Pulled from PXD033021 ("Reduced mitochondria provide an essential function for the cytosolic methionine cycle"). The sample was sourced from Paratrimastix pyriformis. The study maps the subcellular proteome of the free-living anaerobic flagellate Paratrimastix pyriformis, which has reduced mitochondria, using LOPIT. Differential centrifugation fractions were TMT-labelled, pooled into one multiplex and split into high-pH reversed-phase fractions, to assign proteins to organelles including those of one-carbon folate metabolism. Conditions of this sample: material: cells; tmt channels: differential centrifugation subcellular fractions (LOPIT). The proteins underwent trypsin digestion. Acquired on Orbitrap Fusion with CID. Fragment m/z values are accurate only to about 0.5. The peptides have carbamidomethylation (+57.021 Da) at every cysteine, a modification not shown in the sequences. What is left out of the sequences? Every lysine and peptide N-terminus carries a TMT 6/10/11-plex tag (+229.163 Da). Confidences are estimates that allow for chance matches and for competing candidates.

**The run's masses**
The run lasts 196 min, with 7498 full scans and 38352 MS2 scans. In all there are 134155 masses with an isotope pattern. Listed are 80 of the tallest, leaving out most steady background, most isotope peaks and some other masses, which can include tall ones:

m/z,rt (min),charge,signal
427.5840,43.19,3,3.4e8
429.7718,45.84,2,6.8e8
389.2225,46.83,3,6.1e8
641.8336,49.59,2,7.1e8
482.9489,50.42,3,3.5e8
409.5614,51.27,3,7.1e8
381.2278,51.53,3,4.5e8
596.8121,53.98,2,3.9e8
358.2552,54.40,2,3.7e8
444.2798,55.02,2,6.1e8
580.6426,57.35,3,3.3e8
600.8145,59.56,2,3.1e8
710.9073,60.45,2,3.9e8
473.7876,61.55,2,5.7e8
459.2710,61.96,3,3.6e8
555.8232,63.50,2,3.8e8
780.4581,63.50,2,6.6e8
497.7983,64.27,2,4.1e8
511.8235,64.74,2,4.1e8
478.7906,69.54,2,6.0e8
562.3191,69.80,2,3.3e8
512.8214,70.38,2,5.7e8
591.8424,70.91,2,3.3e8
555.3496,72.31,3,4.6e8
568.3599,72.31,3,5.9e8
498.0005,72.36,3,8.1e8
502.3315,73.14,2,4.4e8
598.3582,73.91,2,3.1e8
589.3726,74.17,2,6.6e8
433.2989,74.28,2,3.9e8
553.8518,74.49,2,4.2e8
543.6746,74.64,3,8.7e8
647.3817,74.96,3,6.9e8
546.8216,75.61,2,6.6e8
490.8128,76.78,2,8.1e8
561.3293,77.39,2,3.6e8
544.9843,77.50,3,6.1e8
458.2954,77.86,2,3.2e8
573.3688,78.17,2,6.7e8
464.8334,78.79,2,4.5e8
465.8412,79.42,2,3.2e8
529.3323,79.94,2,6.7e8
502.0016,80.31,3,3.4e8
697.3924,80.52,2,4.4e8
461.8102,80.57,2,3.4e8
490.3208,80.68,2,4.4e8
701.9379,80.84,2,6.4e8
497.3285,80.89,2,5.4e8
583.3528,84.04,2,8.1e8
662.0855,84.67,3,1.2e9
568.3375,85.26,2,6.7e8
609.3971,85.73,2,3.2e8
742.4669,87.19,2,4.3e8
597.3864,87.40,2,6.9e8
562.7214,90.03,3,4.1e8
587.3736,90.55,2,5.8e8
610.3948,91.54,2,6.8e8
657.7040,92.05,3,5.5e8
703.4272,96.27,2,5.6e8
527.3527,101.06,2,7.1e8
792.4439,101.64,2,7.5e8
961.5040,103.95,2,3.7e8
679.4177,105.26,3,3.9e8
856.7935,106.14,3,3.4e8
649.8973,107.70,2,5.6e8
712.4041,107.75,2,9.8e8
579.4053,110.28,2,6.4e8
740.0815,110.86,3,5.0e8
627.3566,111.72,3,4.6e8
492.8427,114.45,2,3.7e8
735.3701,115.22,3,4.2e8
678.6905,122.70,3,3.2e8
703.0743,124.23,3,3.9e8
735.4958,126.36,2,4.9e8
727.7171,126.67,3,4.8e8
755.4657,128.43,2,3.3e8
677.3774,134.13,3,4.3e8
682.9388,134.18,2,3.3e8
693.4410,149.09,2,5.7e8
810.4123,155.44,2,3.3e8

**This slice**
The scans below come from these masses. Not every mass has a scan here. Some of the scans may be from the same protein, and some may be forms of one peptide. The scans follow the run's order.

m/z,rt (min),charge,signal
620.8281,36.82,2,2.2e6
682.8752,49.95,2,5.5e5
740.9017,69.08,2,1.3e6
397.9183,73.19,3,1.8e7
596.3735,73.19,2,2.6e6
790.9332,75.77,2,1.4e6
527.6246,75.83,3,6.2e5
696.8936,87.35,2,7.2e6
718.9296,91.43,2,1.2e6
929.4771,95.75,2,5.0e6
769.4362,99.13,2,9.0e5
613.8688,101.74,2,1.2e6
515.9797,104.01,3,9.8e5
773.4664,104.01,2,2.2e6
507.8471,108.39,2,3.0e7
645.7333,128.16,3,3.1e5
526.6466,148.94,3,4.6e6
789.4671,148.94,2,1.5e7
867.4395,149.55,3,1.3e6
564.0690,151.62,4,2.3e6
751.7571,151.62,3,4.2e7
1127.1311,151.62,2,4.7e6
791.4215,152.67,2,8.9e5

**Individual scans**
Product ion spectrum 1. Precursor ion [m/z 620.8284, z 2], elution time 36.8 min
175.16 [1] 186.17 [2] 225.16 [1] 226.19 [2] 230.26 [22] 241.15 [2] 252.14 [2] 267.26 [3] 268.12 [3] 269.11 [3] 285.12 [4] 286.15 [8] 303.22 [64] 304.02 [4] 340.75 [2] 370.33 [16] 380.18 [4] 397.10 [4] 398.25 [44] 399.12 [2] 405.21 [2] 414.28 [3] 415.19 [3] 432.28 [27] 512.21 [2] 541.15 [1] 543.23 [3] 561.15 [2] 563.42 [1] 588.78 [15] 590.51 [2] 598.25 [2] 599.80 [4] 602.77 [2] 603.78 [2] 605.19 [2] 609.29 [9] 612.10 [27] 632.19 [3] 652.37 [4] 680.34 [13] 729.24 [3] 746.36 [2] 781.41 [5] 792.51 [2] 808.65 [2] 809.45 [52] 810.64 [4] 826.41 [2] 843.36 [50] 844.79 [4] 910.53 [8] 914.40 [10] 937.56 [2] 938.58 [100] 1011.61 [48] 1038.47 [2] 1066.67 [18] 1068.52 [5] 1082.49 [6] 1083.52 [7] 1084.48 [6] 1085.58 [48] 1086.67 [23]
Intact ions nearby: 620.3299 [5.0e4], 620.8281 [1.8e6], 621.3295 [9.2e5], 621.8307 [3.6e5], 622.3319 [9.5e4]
Interpreted peaks: y1 +R at 175.16 | y2 +Q at 303.22 | y3 +E at 432.28 | y5 +AE at 632.19 | y7 +PN at 843.36 | y8 +A at 914.40 | b2 +PA at 398.25 | b4 +PN at 609.29 | b5 +A at 680.34 | b6 +E at 809.45 | b7 +E at 938.58 | b8 +Q at 1066.67 | y2-H2O at 285.12 | y2-NH3 at 286.15 | y3-H2O at 414.28 | y4-H2O at 543.23 | y6-NH3 at 729.24 | b2-H2O at 380.18 | a2 at 370.33 | a5 at 652.37 | a6 at 781.41 | a7 at 910.53 | a8 at 1038.47 | precursor-H2O++ at 612.10 | b2 13C at 399.12 | b6 13C at 810.64
Call: PAPNAEEQR (99%)
From: ZZ-type domain-containing protein (PAPYR_6904, A0ABQ8UJT9)

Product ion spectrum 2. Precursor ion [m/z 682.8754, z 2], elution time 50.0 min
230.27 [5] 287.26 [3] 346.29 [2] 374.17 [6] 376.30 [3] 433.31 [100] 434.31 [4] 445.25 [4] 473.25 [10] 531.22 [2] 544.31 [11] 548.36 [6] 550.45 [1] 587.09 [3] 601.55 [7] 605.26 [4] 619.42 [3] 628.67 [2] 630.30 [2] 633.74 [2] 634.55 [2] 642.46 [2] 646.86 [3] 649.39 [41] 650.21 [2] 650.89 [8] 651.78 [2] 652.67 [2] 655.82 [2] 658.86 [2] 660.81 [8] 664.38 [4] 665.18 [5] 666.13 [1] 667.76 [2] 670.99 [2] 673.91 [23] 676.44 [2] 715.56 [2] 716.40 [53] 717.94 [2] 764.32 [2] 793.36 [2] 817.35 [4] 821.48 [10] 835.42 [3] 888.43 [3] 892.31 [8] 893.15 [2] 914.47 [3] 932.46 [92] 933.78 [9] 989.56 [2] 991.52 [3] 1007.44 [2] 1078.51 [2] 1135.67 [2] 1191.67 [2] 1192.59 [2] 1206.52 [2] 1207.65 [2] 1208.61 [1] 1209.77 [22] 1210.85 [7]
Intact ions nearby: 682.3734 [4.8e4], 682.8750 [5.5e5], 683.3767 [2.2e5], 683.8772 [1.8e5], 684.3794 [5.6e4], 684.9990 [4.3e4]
Interpreted peaks: y1 +K at 376.30 | y2 +G at 433.31 | y3 +N(+0.98) at 548.36 | y4 +T at 649.39 | y6 +GD at 821.48 | y8 +VA at 991.52 | y9 +S at 1078.51 | b1 +G at 287.26 | b2 +S at 374.17 | b3 +V at 473.25 | b4 +A at 544.31 | b6 +GD at 716.40 | b7 +T at 817.35 | b8 +N(+0.98) at 932.46 | b8-H2O at 914.47 | a2 at 346.29 | a3 at 445.25 | precursor-H2O++ at 673.91 | y2 13C at 434.31 | y4 13C at 650.21
Call: GSVAGDTN(+0.98)GK (99%)
From: ZZ-type domain-containing protein (PAPYR_6904, A0ABQ8UJT9)

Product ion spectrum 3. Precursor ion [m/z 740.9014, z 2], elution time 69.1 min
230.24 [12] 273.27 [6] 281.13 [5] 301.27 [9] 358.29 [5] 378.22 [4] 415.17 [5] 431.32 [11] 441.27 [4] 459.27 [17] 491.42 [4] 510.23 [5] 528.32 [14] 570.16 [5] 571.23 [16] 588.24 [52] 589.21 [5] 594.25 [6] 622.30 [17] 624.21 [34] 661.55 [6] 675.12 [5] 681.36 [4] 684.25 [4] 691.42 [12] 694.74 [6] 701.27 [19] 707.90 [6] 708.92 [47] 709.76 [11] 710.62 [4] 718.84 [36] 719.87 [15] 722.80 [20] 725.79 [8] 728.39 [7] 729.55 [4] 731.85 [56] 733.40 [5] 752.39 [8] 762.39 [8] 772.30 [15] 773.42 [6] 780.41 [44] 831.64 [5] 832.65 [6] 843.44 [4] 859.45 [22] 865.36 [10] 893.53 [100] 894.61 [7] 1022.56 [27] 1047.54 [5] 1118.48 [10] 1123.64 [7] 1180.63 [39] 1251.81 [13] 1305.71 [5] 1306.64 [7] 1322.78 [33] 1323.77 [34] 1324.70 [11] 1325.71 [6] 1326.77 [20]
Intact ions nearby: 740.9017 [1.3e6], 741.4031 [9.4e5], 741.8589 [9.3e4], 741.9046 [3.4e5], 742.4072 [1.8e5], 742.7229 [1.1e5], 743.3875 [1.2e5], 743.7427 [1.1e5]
Interpreted peaks: y6 at 588.24 | y7 +L at 701.27 | y8 +A at 772.30 | y9 +S at 859.45 | y10 +Y at 1022.56 | y11 +T at 1123.64 | y12 +G at 1180.63 | b1 +A at 301.27 | b2 +G at 358.29 | b3 +T at 459.27 | b4 +Y at 622.30 | b6 +SA at 780.41 | b7 +L at 893.53 | b9 +PG at 1047.54 | b10 +A at 1118.48 | b12 +ST at 1306.64 | y6-NH3 at 571.23 | b3-H2O at 441.27 | b5-H2O at 691.42 | b6-H2O at 762.39 | a1 at 273.27 | a3 at 431.32 | a4 at 594.25 | a5 at 681.36 | a6 at 752.39 | precursor-H2O++ at 731.85 | y6 13C at 589.21 | y8 13C at 773.42 | b7 13C at 894.61
Call: AGTYSALPGASTR (99%)
From: Tyrosine-protein kinase ephrin type A/B receptor-like domain-containing protein (PAPYR_8490, A0ABQ8UAH5)

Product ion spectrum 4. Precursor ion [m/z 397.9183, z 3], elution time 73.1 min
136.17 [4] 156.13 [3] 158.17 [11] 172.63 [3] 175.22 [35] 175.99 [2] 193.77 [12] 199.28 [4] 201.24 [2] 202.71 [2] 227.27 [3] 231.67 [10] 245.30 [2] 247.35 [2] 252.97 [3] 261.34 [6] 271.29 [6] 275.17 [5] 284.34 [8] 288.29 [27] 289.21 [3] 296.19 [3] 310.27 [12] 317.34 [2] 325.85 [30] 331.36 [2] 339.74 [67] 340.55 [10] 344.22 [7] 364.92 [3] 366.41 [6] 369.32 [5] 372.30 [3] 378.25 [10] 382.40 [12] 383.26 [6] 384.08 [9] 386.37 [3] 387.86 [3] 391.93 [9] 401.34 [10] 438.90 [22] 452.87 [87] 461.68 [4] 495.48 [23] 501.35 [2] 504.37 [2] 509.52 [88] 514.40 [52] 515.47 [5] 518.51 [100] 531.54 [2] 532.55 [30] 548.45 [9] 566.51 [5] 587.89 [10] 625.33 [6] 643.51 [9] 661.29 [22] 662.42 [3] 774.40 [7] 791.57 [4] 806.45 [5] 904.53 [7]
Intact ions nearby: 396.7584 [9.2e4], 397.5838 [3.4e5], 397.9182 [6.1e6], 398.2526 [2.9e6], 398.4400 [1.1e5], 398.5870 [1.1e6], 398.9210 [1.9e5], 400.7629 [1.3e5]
Interpreted peaks: y1 +R at 175.22 | y2 +L at 288.29 | y3 +L at 401.34 | y3++ at 201.24 | y4 +L at 514.40 | y5 +E at 643.51 | y6 +Y at 806.45 | b1 +R at 386.37 | b1++ at 193.77 | b3++ +YE at 339.74 | b4 +L at 791.57 | b5 +L at 904.53 | b5++ at 452.87 | b6++ +L at 509.52 | y1-NH3 at 158.17 | y2-NH3 at 271.29 | Y immonium at 136.17 | y4 13C at 515.47
Call: RYELLLR (99%)
From: ZZ-type domain-containing protein (PAPYR_6904, A0ABQ8UJT9)

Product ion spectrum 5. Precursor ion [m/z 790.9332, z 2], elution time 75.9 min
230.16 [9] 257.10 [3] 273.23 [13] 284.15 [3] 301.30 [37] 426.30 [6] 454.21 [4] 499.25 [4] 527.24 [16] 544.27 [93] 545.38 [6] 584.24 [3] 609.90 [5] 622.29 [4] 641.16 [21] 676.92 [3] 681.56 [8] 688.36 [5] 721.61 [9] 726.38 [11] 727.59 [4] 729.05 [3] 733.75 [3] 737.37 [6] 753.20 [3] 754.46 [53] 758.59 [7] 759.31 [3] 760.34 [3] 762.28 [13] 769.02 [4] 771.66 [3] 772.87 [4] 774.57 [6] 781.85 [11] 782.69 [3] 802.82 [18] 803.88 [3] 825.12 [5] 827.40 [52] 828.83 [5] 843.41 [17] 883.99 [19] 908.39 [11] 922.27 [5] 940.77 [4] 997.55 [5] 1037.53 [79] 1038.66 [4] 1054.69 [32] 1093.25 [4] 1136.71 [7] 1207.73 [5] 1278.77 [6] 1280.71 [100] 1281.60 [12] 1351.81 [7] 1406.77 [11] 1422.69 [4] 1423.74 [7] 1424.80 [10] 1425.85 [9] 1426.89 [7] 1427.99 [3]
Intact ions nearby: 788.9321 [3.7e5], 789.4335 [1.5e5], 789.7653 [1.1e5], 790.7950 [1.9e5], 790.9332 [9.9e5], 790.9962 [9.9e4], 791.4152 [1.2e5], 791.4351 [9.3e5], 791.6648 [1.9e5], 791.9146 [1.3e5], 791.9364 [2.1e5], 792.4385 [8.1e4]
Interpreted peaks: y5 at 544.27 | y8 +PAD at 827.40 | y10 +GI at 997.55 | y11 +G at 1054.69 | y13 +PE at 1280.71 | b1 +A at 301.30 | b3 +PE at 527.24 | b4 +G at 584.24 | b6 +GI at 754.46 | b9 +PAD at 1037.53 | b10 +V at 1136.71 | b11 +A at 1207.73 | b12 +A at 1278.77 | b13 +Q at 1406.77 | a1 at 273.23 | a6 at 726.38 | b5 or y13++ at 641.16 | precursor-H2O++ at 781.85 | y5 13C at 545.38 | b9 13C at 1038.66 | y13 13C at 1281.60
Call: APEGGIPADVAAQR (99%)
From: Ankyrin repeat (PAPYR_9448, A0ABQ8UB26)

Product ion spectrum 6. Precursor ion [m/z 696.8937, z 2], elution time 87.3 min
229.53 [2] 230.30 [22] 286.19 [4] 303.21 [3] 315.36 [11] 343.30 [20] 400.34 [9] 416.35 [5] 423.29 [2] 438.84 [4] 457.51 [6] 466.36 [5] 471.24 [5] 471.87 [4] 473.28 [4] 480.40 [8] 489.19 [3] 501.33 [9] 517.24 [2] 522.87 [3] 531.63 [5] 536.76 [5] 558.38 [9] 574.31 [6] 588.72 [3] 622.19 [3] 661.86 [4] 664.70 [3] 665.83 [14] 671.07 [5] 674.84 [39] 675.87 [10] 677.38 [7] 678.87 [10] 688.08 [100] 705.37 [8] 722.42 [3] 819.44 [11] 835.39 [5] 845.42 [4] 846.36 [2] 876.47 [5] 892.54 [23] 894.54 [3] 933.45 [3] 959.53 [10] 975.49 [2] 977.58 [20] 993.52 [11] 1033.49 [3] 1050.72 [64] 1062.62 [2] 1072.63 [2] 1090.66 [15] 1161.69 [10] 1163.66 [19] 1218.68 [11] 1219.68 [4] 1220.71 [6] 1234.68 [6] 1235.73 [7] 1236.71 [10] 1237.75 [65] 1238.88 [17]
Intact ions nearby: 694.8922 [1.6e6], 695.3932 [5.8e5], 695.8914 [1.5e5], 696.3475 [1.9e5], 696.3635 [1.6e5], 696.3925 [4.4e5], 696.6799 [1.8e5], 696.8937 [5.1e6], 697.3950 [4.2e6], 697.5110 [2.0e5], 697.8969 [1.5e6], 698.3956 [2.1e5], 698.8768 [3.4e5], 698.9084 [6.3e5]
Interpreted peaks: y3 +AGR at 303.21 | y4 +I at 416.35 | y6 +GT at 574.31 | y8 +FN at 835.39 | y9 +G at 892.54 | y10 +T at 993.52 | y11 +G at 1050.72 | b1 +L at 343.30 | b2 +G at 400.34 | b3 +T at 501.33 | b4 +G at 558.38 | b5 +F at 705.37 | b6 +N at 819.44 | b7 +G at 876.47 | b8 +T at 977.58 | b9 +I at 1090.66 | b10 +A at 1161.69 | b11 +G at 1218.68 | y3-NH3 at 286.19 | y10-H2O at 975.49 | y11-NH3 at 1033.49 | b8-H2O at 959.53 | b9-H2O at 1072.63 | a1 at 315.36 | a3 at 473.28 | a5 at 677.38 | a9 at 1062.62 | precursor-H2O++ at 688.08 | b11 13C at 1219.68
Call: LGTGFNGTIAGR (99%)
From: ZZ-type domain-containing protein (PAPYR_6904, A0ABQ8UJT9)

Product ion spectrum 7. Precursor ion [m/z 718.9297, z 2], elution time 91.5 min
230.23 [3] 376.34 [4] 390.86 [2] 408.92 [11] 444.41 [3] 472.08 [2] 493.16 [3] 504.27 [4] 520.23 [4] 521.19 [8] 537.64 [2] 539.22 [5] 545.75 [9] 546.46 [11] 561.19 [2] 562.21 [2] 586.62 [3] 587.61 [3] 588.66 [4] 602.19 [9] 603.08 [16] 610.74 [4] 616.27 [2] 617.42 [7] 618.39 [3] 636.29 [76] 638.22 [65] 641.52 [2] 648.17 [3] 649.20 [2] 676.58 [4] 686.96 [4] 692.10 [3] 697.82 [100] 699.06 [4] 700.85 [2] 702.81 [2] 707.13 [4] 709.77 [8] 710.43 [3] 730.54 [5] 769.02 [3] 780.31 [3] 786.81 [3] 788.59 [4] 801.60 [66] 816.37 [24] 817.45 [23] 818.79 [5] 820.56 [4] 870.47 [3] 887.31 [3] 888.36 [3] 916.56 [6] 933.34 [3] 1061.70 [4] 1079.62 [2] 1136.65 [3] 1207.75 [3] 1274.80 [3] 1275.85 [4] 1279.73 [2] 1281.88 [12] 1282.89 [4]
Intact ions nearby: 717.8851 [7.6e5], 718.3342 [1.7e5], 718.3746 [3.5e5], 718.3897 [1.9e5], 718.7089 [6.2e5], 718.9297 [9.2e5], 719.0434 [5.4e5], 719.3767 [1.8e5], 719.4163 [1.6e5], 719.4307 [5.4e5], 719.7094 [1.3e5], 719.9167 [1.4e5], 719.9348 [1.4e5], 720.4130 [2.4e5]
Interpreted peaks: y1 +K at 376.34 | y2 +Q at 504.27 | y3 +L at 617.42 | y4 +L at 730.54 | y5 +A at 801.60 | y7 +YN(+0.98) at 1079.62 | y8 +G at 1136.65 | b3 +AGY at 521.19 | b4 +N(+0.98) at 636.29 | b6 +AL at 820.56 | a3 at 493.16 | precursor-H2O++ at 709.77
Call: AGYN(+0.98)ALLQK (99%)
From: ZZ-type domain-containing protein (PAPYR_6904, A0ABQ8UJT9)

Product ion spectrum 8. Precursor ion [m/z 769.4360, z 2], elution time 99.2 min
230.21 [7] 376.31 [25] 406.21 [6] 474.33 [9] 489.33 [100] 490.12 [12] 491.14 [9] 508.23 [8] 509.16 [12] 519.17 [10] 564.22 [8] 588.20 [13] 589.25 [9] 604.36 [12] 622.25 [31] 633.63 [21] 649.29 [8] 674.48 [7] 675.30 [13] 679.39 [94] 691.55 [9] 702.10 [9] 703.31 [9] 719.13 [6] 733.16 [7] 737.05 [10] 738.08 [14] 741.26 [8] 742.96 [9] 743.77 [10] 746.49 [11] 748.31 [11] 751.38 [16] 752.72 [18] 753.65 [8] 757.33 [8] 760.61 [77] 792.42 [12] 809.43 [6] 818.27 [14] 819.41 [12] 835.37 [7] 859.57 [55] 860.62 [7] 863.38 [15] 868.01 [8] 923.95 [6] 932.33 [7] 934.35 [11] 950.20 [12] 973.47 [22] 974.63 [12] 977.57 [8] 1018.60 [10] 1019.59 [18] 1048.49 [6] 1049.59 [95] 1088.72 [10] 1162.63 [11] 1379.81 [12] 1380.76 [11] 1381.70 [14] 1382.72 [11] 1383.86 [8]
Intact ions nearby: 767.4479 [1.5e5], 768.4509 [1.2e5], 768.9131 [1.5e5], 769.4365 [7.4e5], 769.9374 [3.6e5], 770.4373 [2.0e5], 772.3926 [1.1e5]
Interpreted peaks: y1 +K at 376.31 | y2 +L at 489.33 | y3 +D at 604.36 | y4 +A at 675.30 | y5 +A at 746.49 | y6 +L at 859.57 | y7 +D at 974.63 | y8 +N at 1088.72 | b3 +GYN at 564.22 | b4 +D at 679.39 | b5 +L at 792.42 | b6 +A at 863.38 | b7 +A at 934.35 | b8 +D at 1049.59 | b9 +L at 1162.63 | precursor-H2O++ at 760.61 | y6 13C at 860.62
Call: GYNDLAADLK (99%)
From: Ankyrin repeat (PAPYR_9448, A0ABQ8UB26)

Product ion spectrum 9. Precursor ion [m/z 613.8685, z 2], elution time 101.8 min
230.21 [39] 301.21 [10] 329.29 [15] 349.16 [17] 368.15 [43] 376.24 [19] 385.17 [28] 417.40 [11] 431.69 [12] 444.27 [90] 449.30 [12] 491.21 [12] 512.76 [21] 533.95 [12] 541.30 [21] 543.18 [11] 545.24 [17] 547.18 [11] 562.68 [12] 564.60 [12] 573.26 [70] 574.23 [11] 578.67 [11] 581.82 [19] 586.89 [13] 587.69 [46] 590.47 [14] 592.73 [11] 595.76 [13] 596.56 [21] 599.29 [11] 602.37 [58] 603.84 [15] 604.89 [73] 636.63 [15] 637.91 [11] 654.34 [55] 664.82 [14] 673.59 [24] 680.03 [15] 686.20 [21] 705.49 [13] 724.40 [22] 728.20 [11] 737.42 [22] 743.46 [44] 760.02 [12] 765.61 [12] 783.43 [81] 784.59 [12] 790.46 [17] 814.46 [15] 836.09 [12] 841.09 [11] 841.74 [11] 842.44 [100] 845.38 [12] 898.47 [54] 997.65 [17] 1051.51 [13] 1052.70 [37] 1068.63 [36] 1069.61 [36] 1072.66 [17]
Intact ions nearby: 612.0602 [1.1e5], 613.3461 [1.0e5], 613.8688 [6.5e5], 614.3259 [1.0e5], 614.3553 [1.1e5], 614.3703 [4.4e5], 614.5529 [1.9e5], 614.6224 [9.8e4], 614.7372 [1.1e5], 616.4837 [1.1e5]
Interpreted peaks: y3 +PLR at 385.17 | y5 +GV at 541.30 | y6 +L at 654.34 | y7 +E at 783.43 | y8 +D at 898.47 | b1 +V at 329.29 | b2 +D at 444.27 | b3 +E at 573.26 | b5 +LG at 743.46 | b6 +V at 842.44 | b8 +PL at 1052.70 | y3-NH3 at 368.15 | a1 at 301.21 | a3 at 545.24 | a6 at 814.46 | precursor-H2O++ at 604.89 | b3 13C at 574.23 | y7 13C at 784.59
Call: VDELGVPLR (99%)
From: Tyrosine-protein kinase ephrin type A/B receptor-like domain-containing protein (PAPYR_8490, A0ABQ8UAH5)

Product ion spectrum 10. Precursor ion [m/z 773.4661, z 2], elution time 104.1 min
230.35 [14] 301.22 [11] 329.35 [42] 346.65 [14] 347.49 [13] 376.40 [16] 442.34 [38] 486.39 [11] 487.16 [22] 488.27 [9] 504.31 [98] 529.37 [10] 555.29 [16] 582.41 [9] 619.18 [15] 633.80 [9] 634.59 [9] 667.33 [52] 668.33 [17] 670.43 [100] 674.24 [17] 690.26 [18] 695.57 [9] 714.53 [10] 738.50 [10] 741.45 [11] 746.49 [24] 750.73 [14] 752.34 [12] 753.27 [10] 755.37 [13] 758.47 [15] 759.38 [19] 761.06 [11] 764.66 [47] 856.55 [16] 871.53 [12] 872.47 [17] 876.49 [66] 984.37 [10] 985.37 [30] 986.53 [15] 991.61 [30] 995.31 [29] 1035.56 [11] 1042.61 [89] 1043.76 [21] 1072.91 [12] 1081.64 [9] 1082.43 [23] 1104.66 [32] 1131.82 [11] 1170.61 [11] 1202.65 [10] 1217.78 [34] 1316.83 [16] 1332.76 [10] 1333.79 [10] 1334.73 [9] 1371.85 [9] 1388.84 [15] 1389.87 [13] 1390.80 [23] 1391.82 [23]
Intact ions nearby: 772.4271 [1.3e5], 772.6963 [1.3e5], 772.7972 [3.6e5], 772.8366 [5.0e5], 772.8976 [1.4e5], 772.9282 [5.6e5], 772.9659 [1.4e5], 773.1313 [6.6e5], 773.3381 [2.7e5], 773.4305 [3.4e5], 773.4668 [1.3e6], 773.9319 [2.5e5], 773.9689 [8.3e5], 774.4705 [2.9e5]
Interpreted peaks: y1 +K at 376.40 | y2 +Q at 504.31 | y6 at 876.49 | y7 +D at 991.61 | y8 +L at 1104.66 | y9 +L at 1217.78 | b1 +V at 329.35 | b2 +L at 442.34 | b3 +L at 555.29 | b4 +D at 670.43 | b6 +VS at 856.55 | b8 +AD at 1042.61 | b9 +Q at 1170.61 | y2-H2O at 486.39 | a1 at 301.22 | precursor-H2O++ at 764.66 | b8 13C at 1043.76
Call: VLLDVSADQK (99%)
From: Calponin-homology (CH) domain-containing protein (PAPYR_3767, A0ABQ8UPT1)

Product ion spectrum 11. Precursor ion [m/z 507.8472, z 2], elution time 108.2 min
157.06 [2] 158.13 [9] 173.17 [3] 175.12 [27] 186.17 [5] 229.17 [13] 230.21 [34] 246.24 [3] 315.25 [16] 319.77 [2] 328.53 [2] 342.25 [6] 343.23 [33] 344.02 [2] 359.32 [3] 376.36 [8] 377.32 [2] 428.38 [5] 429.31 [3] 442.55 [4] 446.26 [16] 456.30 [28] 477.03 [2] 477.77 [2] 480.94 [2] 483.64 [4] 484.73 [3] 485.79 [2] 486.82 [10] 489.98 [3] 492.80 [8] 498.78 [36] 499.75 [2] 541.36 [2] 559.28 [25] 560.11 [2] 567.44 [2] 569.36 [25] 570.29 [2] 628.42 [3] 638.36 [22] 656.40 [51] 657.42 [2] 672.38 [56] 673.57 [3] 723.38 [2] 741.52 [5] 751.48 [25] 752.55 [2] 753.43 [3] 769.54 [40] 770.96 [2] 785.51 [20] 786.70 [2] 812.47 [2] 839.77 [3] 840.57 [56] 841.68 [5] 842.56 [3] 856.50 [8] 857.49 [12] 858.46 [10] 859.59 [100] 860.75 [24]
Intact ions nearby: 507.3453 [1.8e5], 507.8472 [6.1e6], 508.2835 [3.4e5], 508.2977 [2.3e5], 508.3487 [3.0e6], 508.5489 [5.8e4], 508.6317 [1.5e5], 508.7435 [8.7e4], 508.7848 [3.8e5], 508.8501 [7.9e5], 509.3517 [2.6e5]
Interpreted peaks: y1 +R at 175.12 | y2 +A at 246.24 | y3 +I at 359.32 | y4 +S at 446.26 | y5 +L at 559.28 | y6 +L at 672.38 | b1 +L at 343.23 | b2 +L at 456.30 | b3 +L at 569.36 | b4 +S at 656.40 | b5 +I at 769.54 | b6 +A at 840.57 | y1-H2O at 157.06 | y1-NH3 at 158.13 | y2-NH3 at 229.17 | y3-NH3 at 342.25 | b4-H2O at 638.36 | b5-H2O at 751.48 | a1 at 315.25 | a4 at 628.42 | a5 at 741.52 | precursor-H2O++ at 498.78 | y5 13C at 560.11 | b3 13C at 570.29 | b4 13C at 657.42 | y6 13C at 673.57 | b5-H2O 13C at 752.55 | b6 13C at 841.68
Call: LLLSIAR (99%)
From: ZZ-type domain-containing protein (PAPYR_6904, A0ABQ8UJT9)

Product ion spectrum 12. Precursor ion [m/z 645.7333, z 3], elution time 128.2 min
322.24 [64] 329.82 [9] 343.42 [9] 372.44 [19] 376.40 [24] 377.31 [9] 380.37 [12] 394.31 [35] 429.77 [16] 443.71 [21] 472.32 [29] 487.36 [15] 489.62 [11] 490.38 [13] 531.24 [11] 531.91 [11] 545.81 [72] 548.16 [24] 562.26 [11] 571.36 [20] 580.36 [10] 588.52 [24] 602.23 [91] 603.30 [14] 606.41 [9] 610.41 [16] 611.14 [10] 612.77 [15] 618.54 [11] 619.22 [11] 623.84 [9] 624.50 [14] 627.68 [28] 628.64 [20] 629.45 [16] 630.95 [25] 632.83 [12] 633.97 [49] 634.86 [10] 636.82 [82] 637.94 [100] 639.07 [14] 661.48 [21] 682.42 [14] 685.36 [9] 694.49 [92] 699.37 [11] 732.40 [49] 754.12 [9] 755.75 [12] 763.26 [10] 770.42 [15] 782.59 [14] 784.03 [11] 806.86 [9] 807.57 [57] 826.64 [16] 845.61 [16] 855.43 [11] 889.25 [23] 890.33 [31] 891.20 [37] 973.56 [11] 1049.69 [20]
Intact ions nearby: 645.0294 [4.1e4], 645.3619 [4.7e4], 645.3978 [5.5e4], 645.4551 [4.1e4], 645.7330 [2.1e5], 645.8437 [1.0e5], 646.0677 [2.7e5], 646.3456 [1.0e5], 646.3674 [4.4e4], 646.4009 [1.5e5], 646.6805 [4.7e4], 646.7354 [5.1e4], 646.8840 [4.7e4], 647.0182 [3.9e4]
Interpreted peaks: y2 +FR at 322.24 | y4 +PE at 548.16 | y5 +L at 661.48 | y6 +A at 732.40 | y7 +L at 845.61 | y9 +GF at 1049.69 | b3++ +KVT at 394.31 | b5++ +VG at 472.32 | b6++ +F at 545.81 | b7++ +L at 602.23 | b8++ +A at 637.94 | b9++ +L at 694.49 | b11++ +PE at 807.57
Call: KVTVGFLALPEFR (99%)
From: ZZ-type domain-containing protein (PAPYR_6904, A0ABQ8UJT9)

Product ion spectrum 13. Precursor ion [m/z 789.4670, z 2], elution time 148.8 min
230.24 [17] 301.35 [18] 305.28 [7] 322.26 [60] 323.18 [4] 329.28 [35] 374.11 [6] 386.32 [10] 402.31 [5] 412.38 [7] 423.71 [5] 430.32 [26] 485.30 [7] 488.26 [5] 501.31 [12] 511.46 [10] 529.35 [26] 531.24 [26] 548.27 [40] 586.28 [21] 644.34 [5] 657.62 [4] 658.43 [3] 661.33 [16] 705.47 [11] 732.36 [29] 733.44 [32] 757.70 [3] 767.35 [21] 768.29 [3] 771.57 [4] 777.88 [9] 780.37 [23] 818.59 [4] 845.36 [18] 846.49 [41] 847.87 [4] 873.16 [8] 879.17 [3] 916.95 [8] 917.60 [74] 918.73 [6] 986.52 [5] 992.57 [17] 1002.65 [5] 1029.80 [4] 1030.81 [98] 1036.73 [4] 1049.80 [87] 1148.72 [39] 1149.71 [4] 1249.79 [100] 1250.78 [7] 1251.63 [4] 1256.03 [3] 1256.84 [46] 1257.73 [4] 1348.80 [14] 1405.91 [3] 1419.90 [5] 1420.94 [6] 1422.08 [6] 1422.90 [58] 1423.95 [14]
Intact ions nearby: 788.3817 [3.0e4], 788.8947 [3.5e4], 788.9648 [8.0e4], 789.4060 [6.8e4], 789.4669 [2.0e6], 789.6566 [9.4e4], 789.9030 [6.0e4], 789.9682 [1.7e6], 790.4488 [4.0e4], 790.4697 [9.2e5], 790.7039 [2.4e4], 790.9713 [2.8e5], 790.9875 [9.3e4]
Relative to scan 12, the neutral mass is about 357.26 Da lighter. The peaks in common include that scan's y2, y4, y5, y6, y7 and y9.
Interpreted peaks: y2 +FR at 322.26 | y4 +PE at 548.27 | y5 +L at 661.33 | y6 +A at 732.36 | y7 +L at 845.36 | y8 +F at 992.57 | y9 +G at 1049.80 | y10 +V at 1148.72 | y11 +T at 1249.79 | b1 +V at 329.28 | b2 +T at 430.32 | b3 +V at 529.35 | b4 +G at 586.28 | b5 +F at 733.44 | b6 +L at 846.49 | b7 +A at 917.60 | b8 +L at 1030.81 | b10 +PE at 1256.84 | y2-NH3 at 305.28 | y4-NH3 at 531.24 | y5-NH3 at 644.34 | b2-H2O at 412.38 | b3-H2O at 511.46 | a1 at 301.35 | a2 at 402.31 | a3 at 501.31 | a5 at 705.47 | a6 at 818.59 | a8 at 1002.65 | precursor-H2O++ at 780.37 | b7 13C at 918.73 | y10 13C at 1149.71 | y11 13C at 1250.78 | b10 13C at 1257.73
Call: VTVGFLALPEFR (99%)
From: ZZ-type domain-containing protein (PAPYR_6904, A0ABQ8UJT9)

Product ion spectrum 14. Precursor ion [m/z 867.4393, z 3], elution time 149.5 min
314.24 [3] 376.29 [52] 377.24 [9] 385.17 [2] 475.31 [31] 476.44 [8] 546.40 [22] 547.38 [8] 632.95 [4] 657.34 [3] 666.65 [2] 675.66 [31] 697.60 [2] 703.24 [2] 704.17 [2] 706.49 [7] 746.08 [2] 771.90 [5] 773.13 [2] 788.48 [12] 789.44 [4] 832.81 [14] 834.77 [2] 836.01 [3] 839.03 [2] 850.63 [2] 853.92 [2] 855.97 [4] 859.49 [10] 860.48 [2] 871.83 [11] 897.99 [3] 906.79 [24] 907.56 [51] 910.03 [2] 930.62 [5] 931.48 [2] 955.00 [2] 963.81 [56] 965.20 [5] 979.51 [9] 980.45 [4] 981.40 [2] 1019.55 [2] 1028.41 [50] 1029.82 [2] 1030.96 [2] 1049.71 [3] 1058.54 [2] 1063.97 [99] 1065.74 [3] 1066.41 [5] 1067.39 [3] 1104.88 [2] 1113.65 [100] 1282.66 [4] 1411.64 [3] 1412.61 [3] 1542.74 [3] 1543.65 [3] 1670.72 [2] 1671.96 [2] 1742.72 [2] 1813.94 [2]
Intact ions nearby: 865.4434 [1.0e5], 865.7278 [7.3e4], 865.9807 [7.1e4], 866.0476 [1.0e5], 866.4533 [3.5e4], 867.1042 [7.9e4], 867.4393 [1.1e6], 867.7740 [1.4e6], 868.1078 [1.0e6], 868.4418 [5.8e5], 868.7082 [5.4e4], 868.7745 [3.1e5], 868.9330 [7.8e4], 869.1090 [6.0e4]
Interpreted peaks: y1 +K at 376.29 | y2 +V at 475.31 | y3 +A at 546.40 | y4 +E at 675.66 | y5 +L at 788.48 | y6 +A at 859.49 | y7 +A at 930.62 | y8 +Q at 1058.54 | b4 at 703.24 | b6 +EF at 979.51 | b7 +S at 1066.41 | b9 +SE at 1282.66 | b10 +E at 1411.64 | b10++ at 706.49 | b11 +M at 1542.74 | b11++ at 771.90 | b12 +Q at 1670.72 | b12++ at 836.01 | b13++ +A at 871.83 | b14++ +A at 906.79 | b15++ +L at 963.81 | b16++ +E at 1028.41 | b17++ +A at 1063.97 | y4-H2O at 657.34 | b9-H2O++ at 632.95 | b14-H2O++ at 897.99 | y1 13C at 377.24 | y2 13C at 476.44 | y3 13C at 547.38 | y5 13C at 789.44 | y6 13C at 860.48 | y7 13C at 931.48 | b6 13C at 980.45 | b7 13C at 1067.39 | b10 13C at 1412.61 | b11 13C at 1543.65
Call: AECLEFSSEEMQAALEAVK (99%)
From: Calponin-homology (CH) domain-containing protein (PAPYR_3767, A0ABQ8UPT1)

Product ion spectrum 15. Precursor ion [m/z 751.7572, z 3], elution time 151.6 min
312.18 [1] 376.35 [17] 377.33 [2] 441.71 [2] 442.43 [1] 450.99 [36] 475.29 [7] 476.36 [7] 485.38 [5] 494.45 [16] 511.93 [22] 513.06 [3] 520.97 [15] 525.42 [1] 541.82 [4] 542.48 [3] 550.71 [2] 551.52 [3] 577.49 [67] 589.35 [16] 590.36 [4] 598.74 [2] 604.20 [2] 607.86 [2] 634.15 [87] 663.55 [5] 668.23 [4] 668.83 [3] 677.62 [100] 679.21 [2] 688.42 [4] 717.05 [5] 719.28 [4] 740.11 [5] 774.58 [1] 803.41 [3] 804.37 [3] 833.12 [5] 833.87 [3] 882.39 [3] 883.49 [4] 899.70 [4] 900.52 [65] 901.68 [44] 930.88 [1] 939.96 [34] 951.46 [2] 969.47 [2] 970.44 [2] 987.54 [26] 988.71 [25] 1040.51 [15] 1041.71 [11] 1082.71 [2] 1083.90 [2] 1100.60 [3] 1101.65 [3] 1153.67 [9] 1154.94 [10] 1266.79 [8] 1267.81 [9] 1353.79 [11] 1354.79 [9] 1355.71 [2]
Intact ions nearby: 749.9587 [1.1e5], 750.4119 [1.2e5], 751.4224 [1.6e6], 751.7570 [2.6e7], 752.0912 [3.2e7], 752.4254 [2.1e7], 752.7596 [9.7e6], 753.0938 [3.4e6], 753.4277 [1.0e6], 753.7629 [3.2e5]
Interpreted peaks: y1 +K at 376.35 | y2 +V at 475.29 | y3 +N at 589.35 | y4 +V at 688.42 | y5 +D at 803.41 | y6 +P at 900.52 | y6++ at 450.99 | y7 +S at 987.54 | y7++ at 494.45 | y8 +L at 1100.60 | y8++ at 550.71 | b4 at 719.28 | b6 +YS at 969.47 | b7 +A at 1040.51 | b7++ at 520.97 | b8 +L at 1153.67 | b8++ at 577.49 | b9++ +L at 634.15 | b10++ +S at 677.62 | b13++ +PDV at 833.12 | b15++ +NV at 939.96 | y6-NH3 at 883.49 | y8-H2O++ at 541.82 | y10-NH3 at 1267.81 | b11-H2O++ at 717.05 | b10 or y11-H2O at 1353.79 | y1 13C at 377.33 | y3 13C at 590.36 | y6 13C at 901.68
Call: NFLDYSALLSPDVNVK (99%)
From: ZZ-type domain-containing protein (PAPYR_6904, A0ABQ8UJT9)

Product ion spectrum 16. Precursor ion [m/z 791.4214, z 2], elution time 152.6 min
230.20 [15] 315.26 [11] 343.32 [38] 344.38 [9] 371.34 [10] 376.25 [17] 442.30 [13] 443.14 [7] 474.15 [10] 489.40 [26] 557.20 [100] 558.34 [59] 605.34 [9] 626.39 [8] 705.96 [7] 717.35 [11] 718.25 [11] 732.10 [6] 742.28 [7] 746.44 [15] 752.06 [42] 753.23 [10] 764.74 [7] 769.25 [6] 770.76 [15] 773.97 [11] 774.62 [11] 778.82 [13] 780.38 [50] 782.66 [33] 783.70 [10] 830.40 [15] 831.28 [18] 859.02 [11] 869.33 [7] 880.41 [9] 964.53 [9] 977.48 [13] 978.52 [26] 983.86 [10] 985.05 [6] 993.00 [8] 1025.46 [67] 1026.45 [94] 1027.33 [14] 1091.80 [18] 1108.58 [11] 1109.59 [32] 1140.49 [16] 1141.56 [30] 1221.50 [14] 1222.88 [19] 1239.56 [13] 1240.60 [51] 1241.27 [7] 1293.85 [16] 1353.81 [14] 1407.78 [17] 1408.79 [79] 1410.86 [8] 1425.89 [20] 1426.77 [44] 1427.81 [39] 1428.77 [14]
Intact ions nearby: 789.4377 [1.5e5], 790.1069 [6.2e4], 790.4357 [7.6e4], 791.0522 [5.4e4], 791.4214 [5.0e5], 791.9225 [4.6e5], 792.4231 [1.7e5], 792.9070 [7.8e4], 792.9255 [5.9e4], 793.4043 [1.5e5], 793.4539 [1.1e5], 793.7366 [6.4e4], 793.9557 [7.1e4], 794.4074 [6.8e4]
Interpreted peaks: y4 at 474.15 | y5 +M at 605.34 | y6 +F at 752.06 | y8 +CL at 1025.46 | y9 +D at 1140.49 | y10 +V at 1239.56 | b1 +L at 343.32 | b2 +V at 442.30 | b3 +D at 557.20 | b4 +C at 717.35 | b5 +L at 830.40 | b6 +F at 977.48 | b7 +M at 1108.58 | b10 +LAD at 1407.78 | a1 at 315.26 | b8 or y10-H2O at 1221.50 | precursor-H2O++ at 782.66 | y6 13C at 753.23
Call: LVDCLFMLADR (99%)
From: Calponin-homology (CH) domain-containing protein (PAPYR_3767, A0ABQ8UPT1)

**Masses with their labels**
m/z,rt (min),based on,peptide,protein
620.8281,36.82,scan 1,PAPNAEEQR,ZZ-type domain-containing protein (A0ABQ8UJT9)
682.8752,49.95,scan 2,GSVAGDTN(+0.98)GK,ZZ-type domain-containing protein (A0ABQ8UJT9)
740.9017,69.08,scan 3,AGTYSALPGASTR,Tyrosine-protein kinase ephrin type A/B receptor-like domain-containing protein (A0ABQ8UAH5)
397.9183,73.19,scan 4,RYELLLR,ZZ-type domain-containing protein (A0ABQ8UJT9)
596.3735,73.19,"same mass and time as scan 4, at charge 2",RYELLLR,ZZ-type domain-containing protein (A0ABQ8UJT9)
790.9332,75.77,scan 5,APEGGIPADVAAQR,Ankyrin repeat (A0ABQ8UB26)
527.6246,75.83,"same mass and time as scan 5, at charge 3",APEGGIPADVAAQR,Ankyrin repeat (A0ABQ8UB26)
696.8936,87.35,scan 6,LGTGFNGTIAGR,ZZ-type domain-containing protein (A0ABQ8UJT9)
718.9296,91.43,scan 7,AGYN(+0.98)ALLQK,ZZ-type domain-containing protein (A0ABQ8UJT9)
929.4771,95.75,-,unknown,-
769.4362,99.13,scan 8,GYNDLAADLK,Ankyrin repeat (A0ABQ8UB26)
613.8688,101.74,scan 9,VDELGVPLR,Tyrosine-protein kinase ephrin type A/B receptor-like domain-containing protein (A0ABQ8UAH5)
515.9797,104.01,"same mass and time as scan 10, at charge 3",VLLDVSADQK,Calponin-homology (CH) domain-containing protein (A0ABQ8UPT1)
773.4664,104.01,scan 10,VLLDVSADQK,Calponin-homology (CH) domain-containing protein (A0ABQ8UPT1)
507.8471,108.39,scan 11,LLLSIAR,ZZ-type domain-containing protein (A0ABQ8UJT9)
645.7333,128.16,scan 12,KVTVGFLALPEFR,ZZ-type domain-containing protein (A0ABQ8UJT9)
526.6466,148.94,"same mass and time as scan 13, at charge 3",VTVGFLALPEFR,ZZ-type domain-containing protein (A0ABQ8UJT9)
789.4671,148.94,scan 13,VTVGFLALPEFR,ZZ-type domain-containing protein (A0ABQ8UJT9)
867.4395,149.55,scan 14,AECLEFSSEEMQAALEAVK,Calponin-homology (CH) domain-containing protein (A0ABQ8UPT1)
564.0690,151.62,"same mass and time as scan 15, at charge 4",NFLDYSALLSPDVNVK,ZZ-type domain-containing protein (A0ABQ8UJT9)
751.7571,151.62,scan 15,NFLDYSALLSPDVNVK,ZZ-type domain-containing protein (A0ABQ8UJT9)
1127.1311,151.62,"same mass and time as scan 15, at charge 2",NFLDYSALLSPDVNVK,ZZ-type domain-containing protein (A0ABQ8UJT9)
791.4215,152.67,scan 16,LVDCLFMLADR,Calponin-homology (CH) domain-containing protein (A0ABQ8UPT1)

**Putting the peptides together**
- Scans 1, 2, 4, 6, 7, 11, 12, 13 and 15: 9 peptides of ZZ-type domain-containing protein (PAPYR_6904, A0ABQ8UJT9). These scans cover residues 57-72, 86-101, 142-148, 282-291, 304-315, 360-368 and 525-537 of its 727 residues.
- Scans 3 and 9: 2 peptides of Tyrosine-protein kinase ephrin type A/B receptor-like domain-containing protein (PAPYR_8490, A0ABQ8UAH5). These scans cover residues 738-750 and 864-872 of its 1198 residues.
- Scans 5 and 8: 2 peptides of Ankyrin repeat (PAPYR_9448, A0ABQ8UB26). These scans cover residues 74-97 of its 183 residues.
- Scans 10, 14 and 16: 3 peptides of Calponin-homology (CH) domain-containing protein (PAPYR_3767, A0ABQ8UPT1). These scans cover residues 128-138, 159-177 and 502-511 of its 687 residues.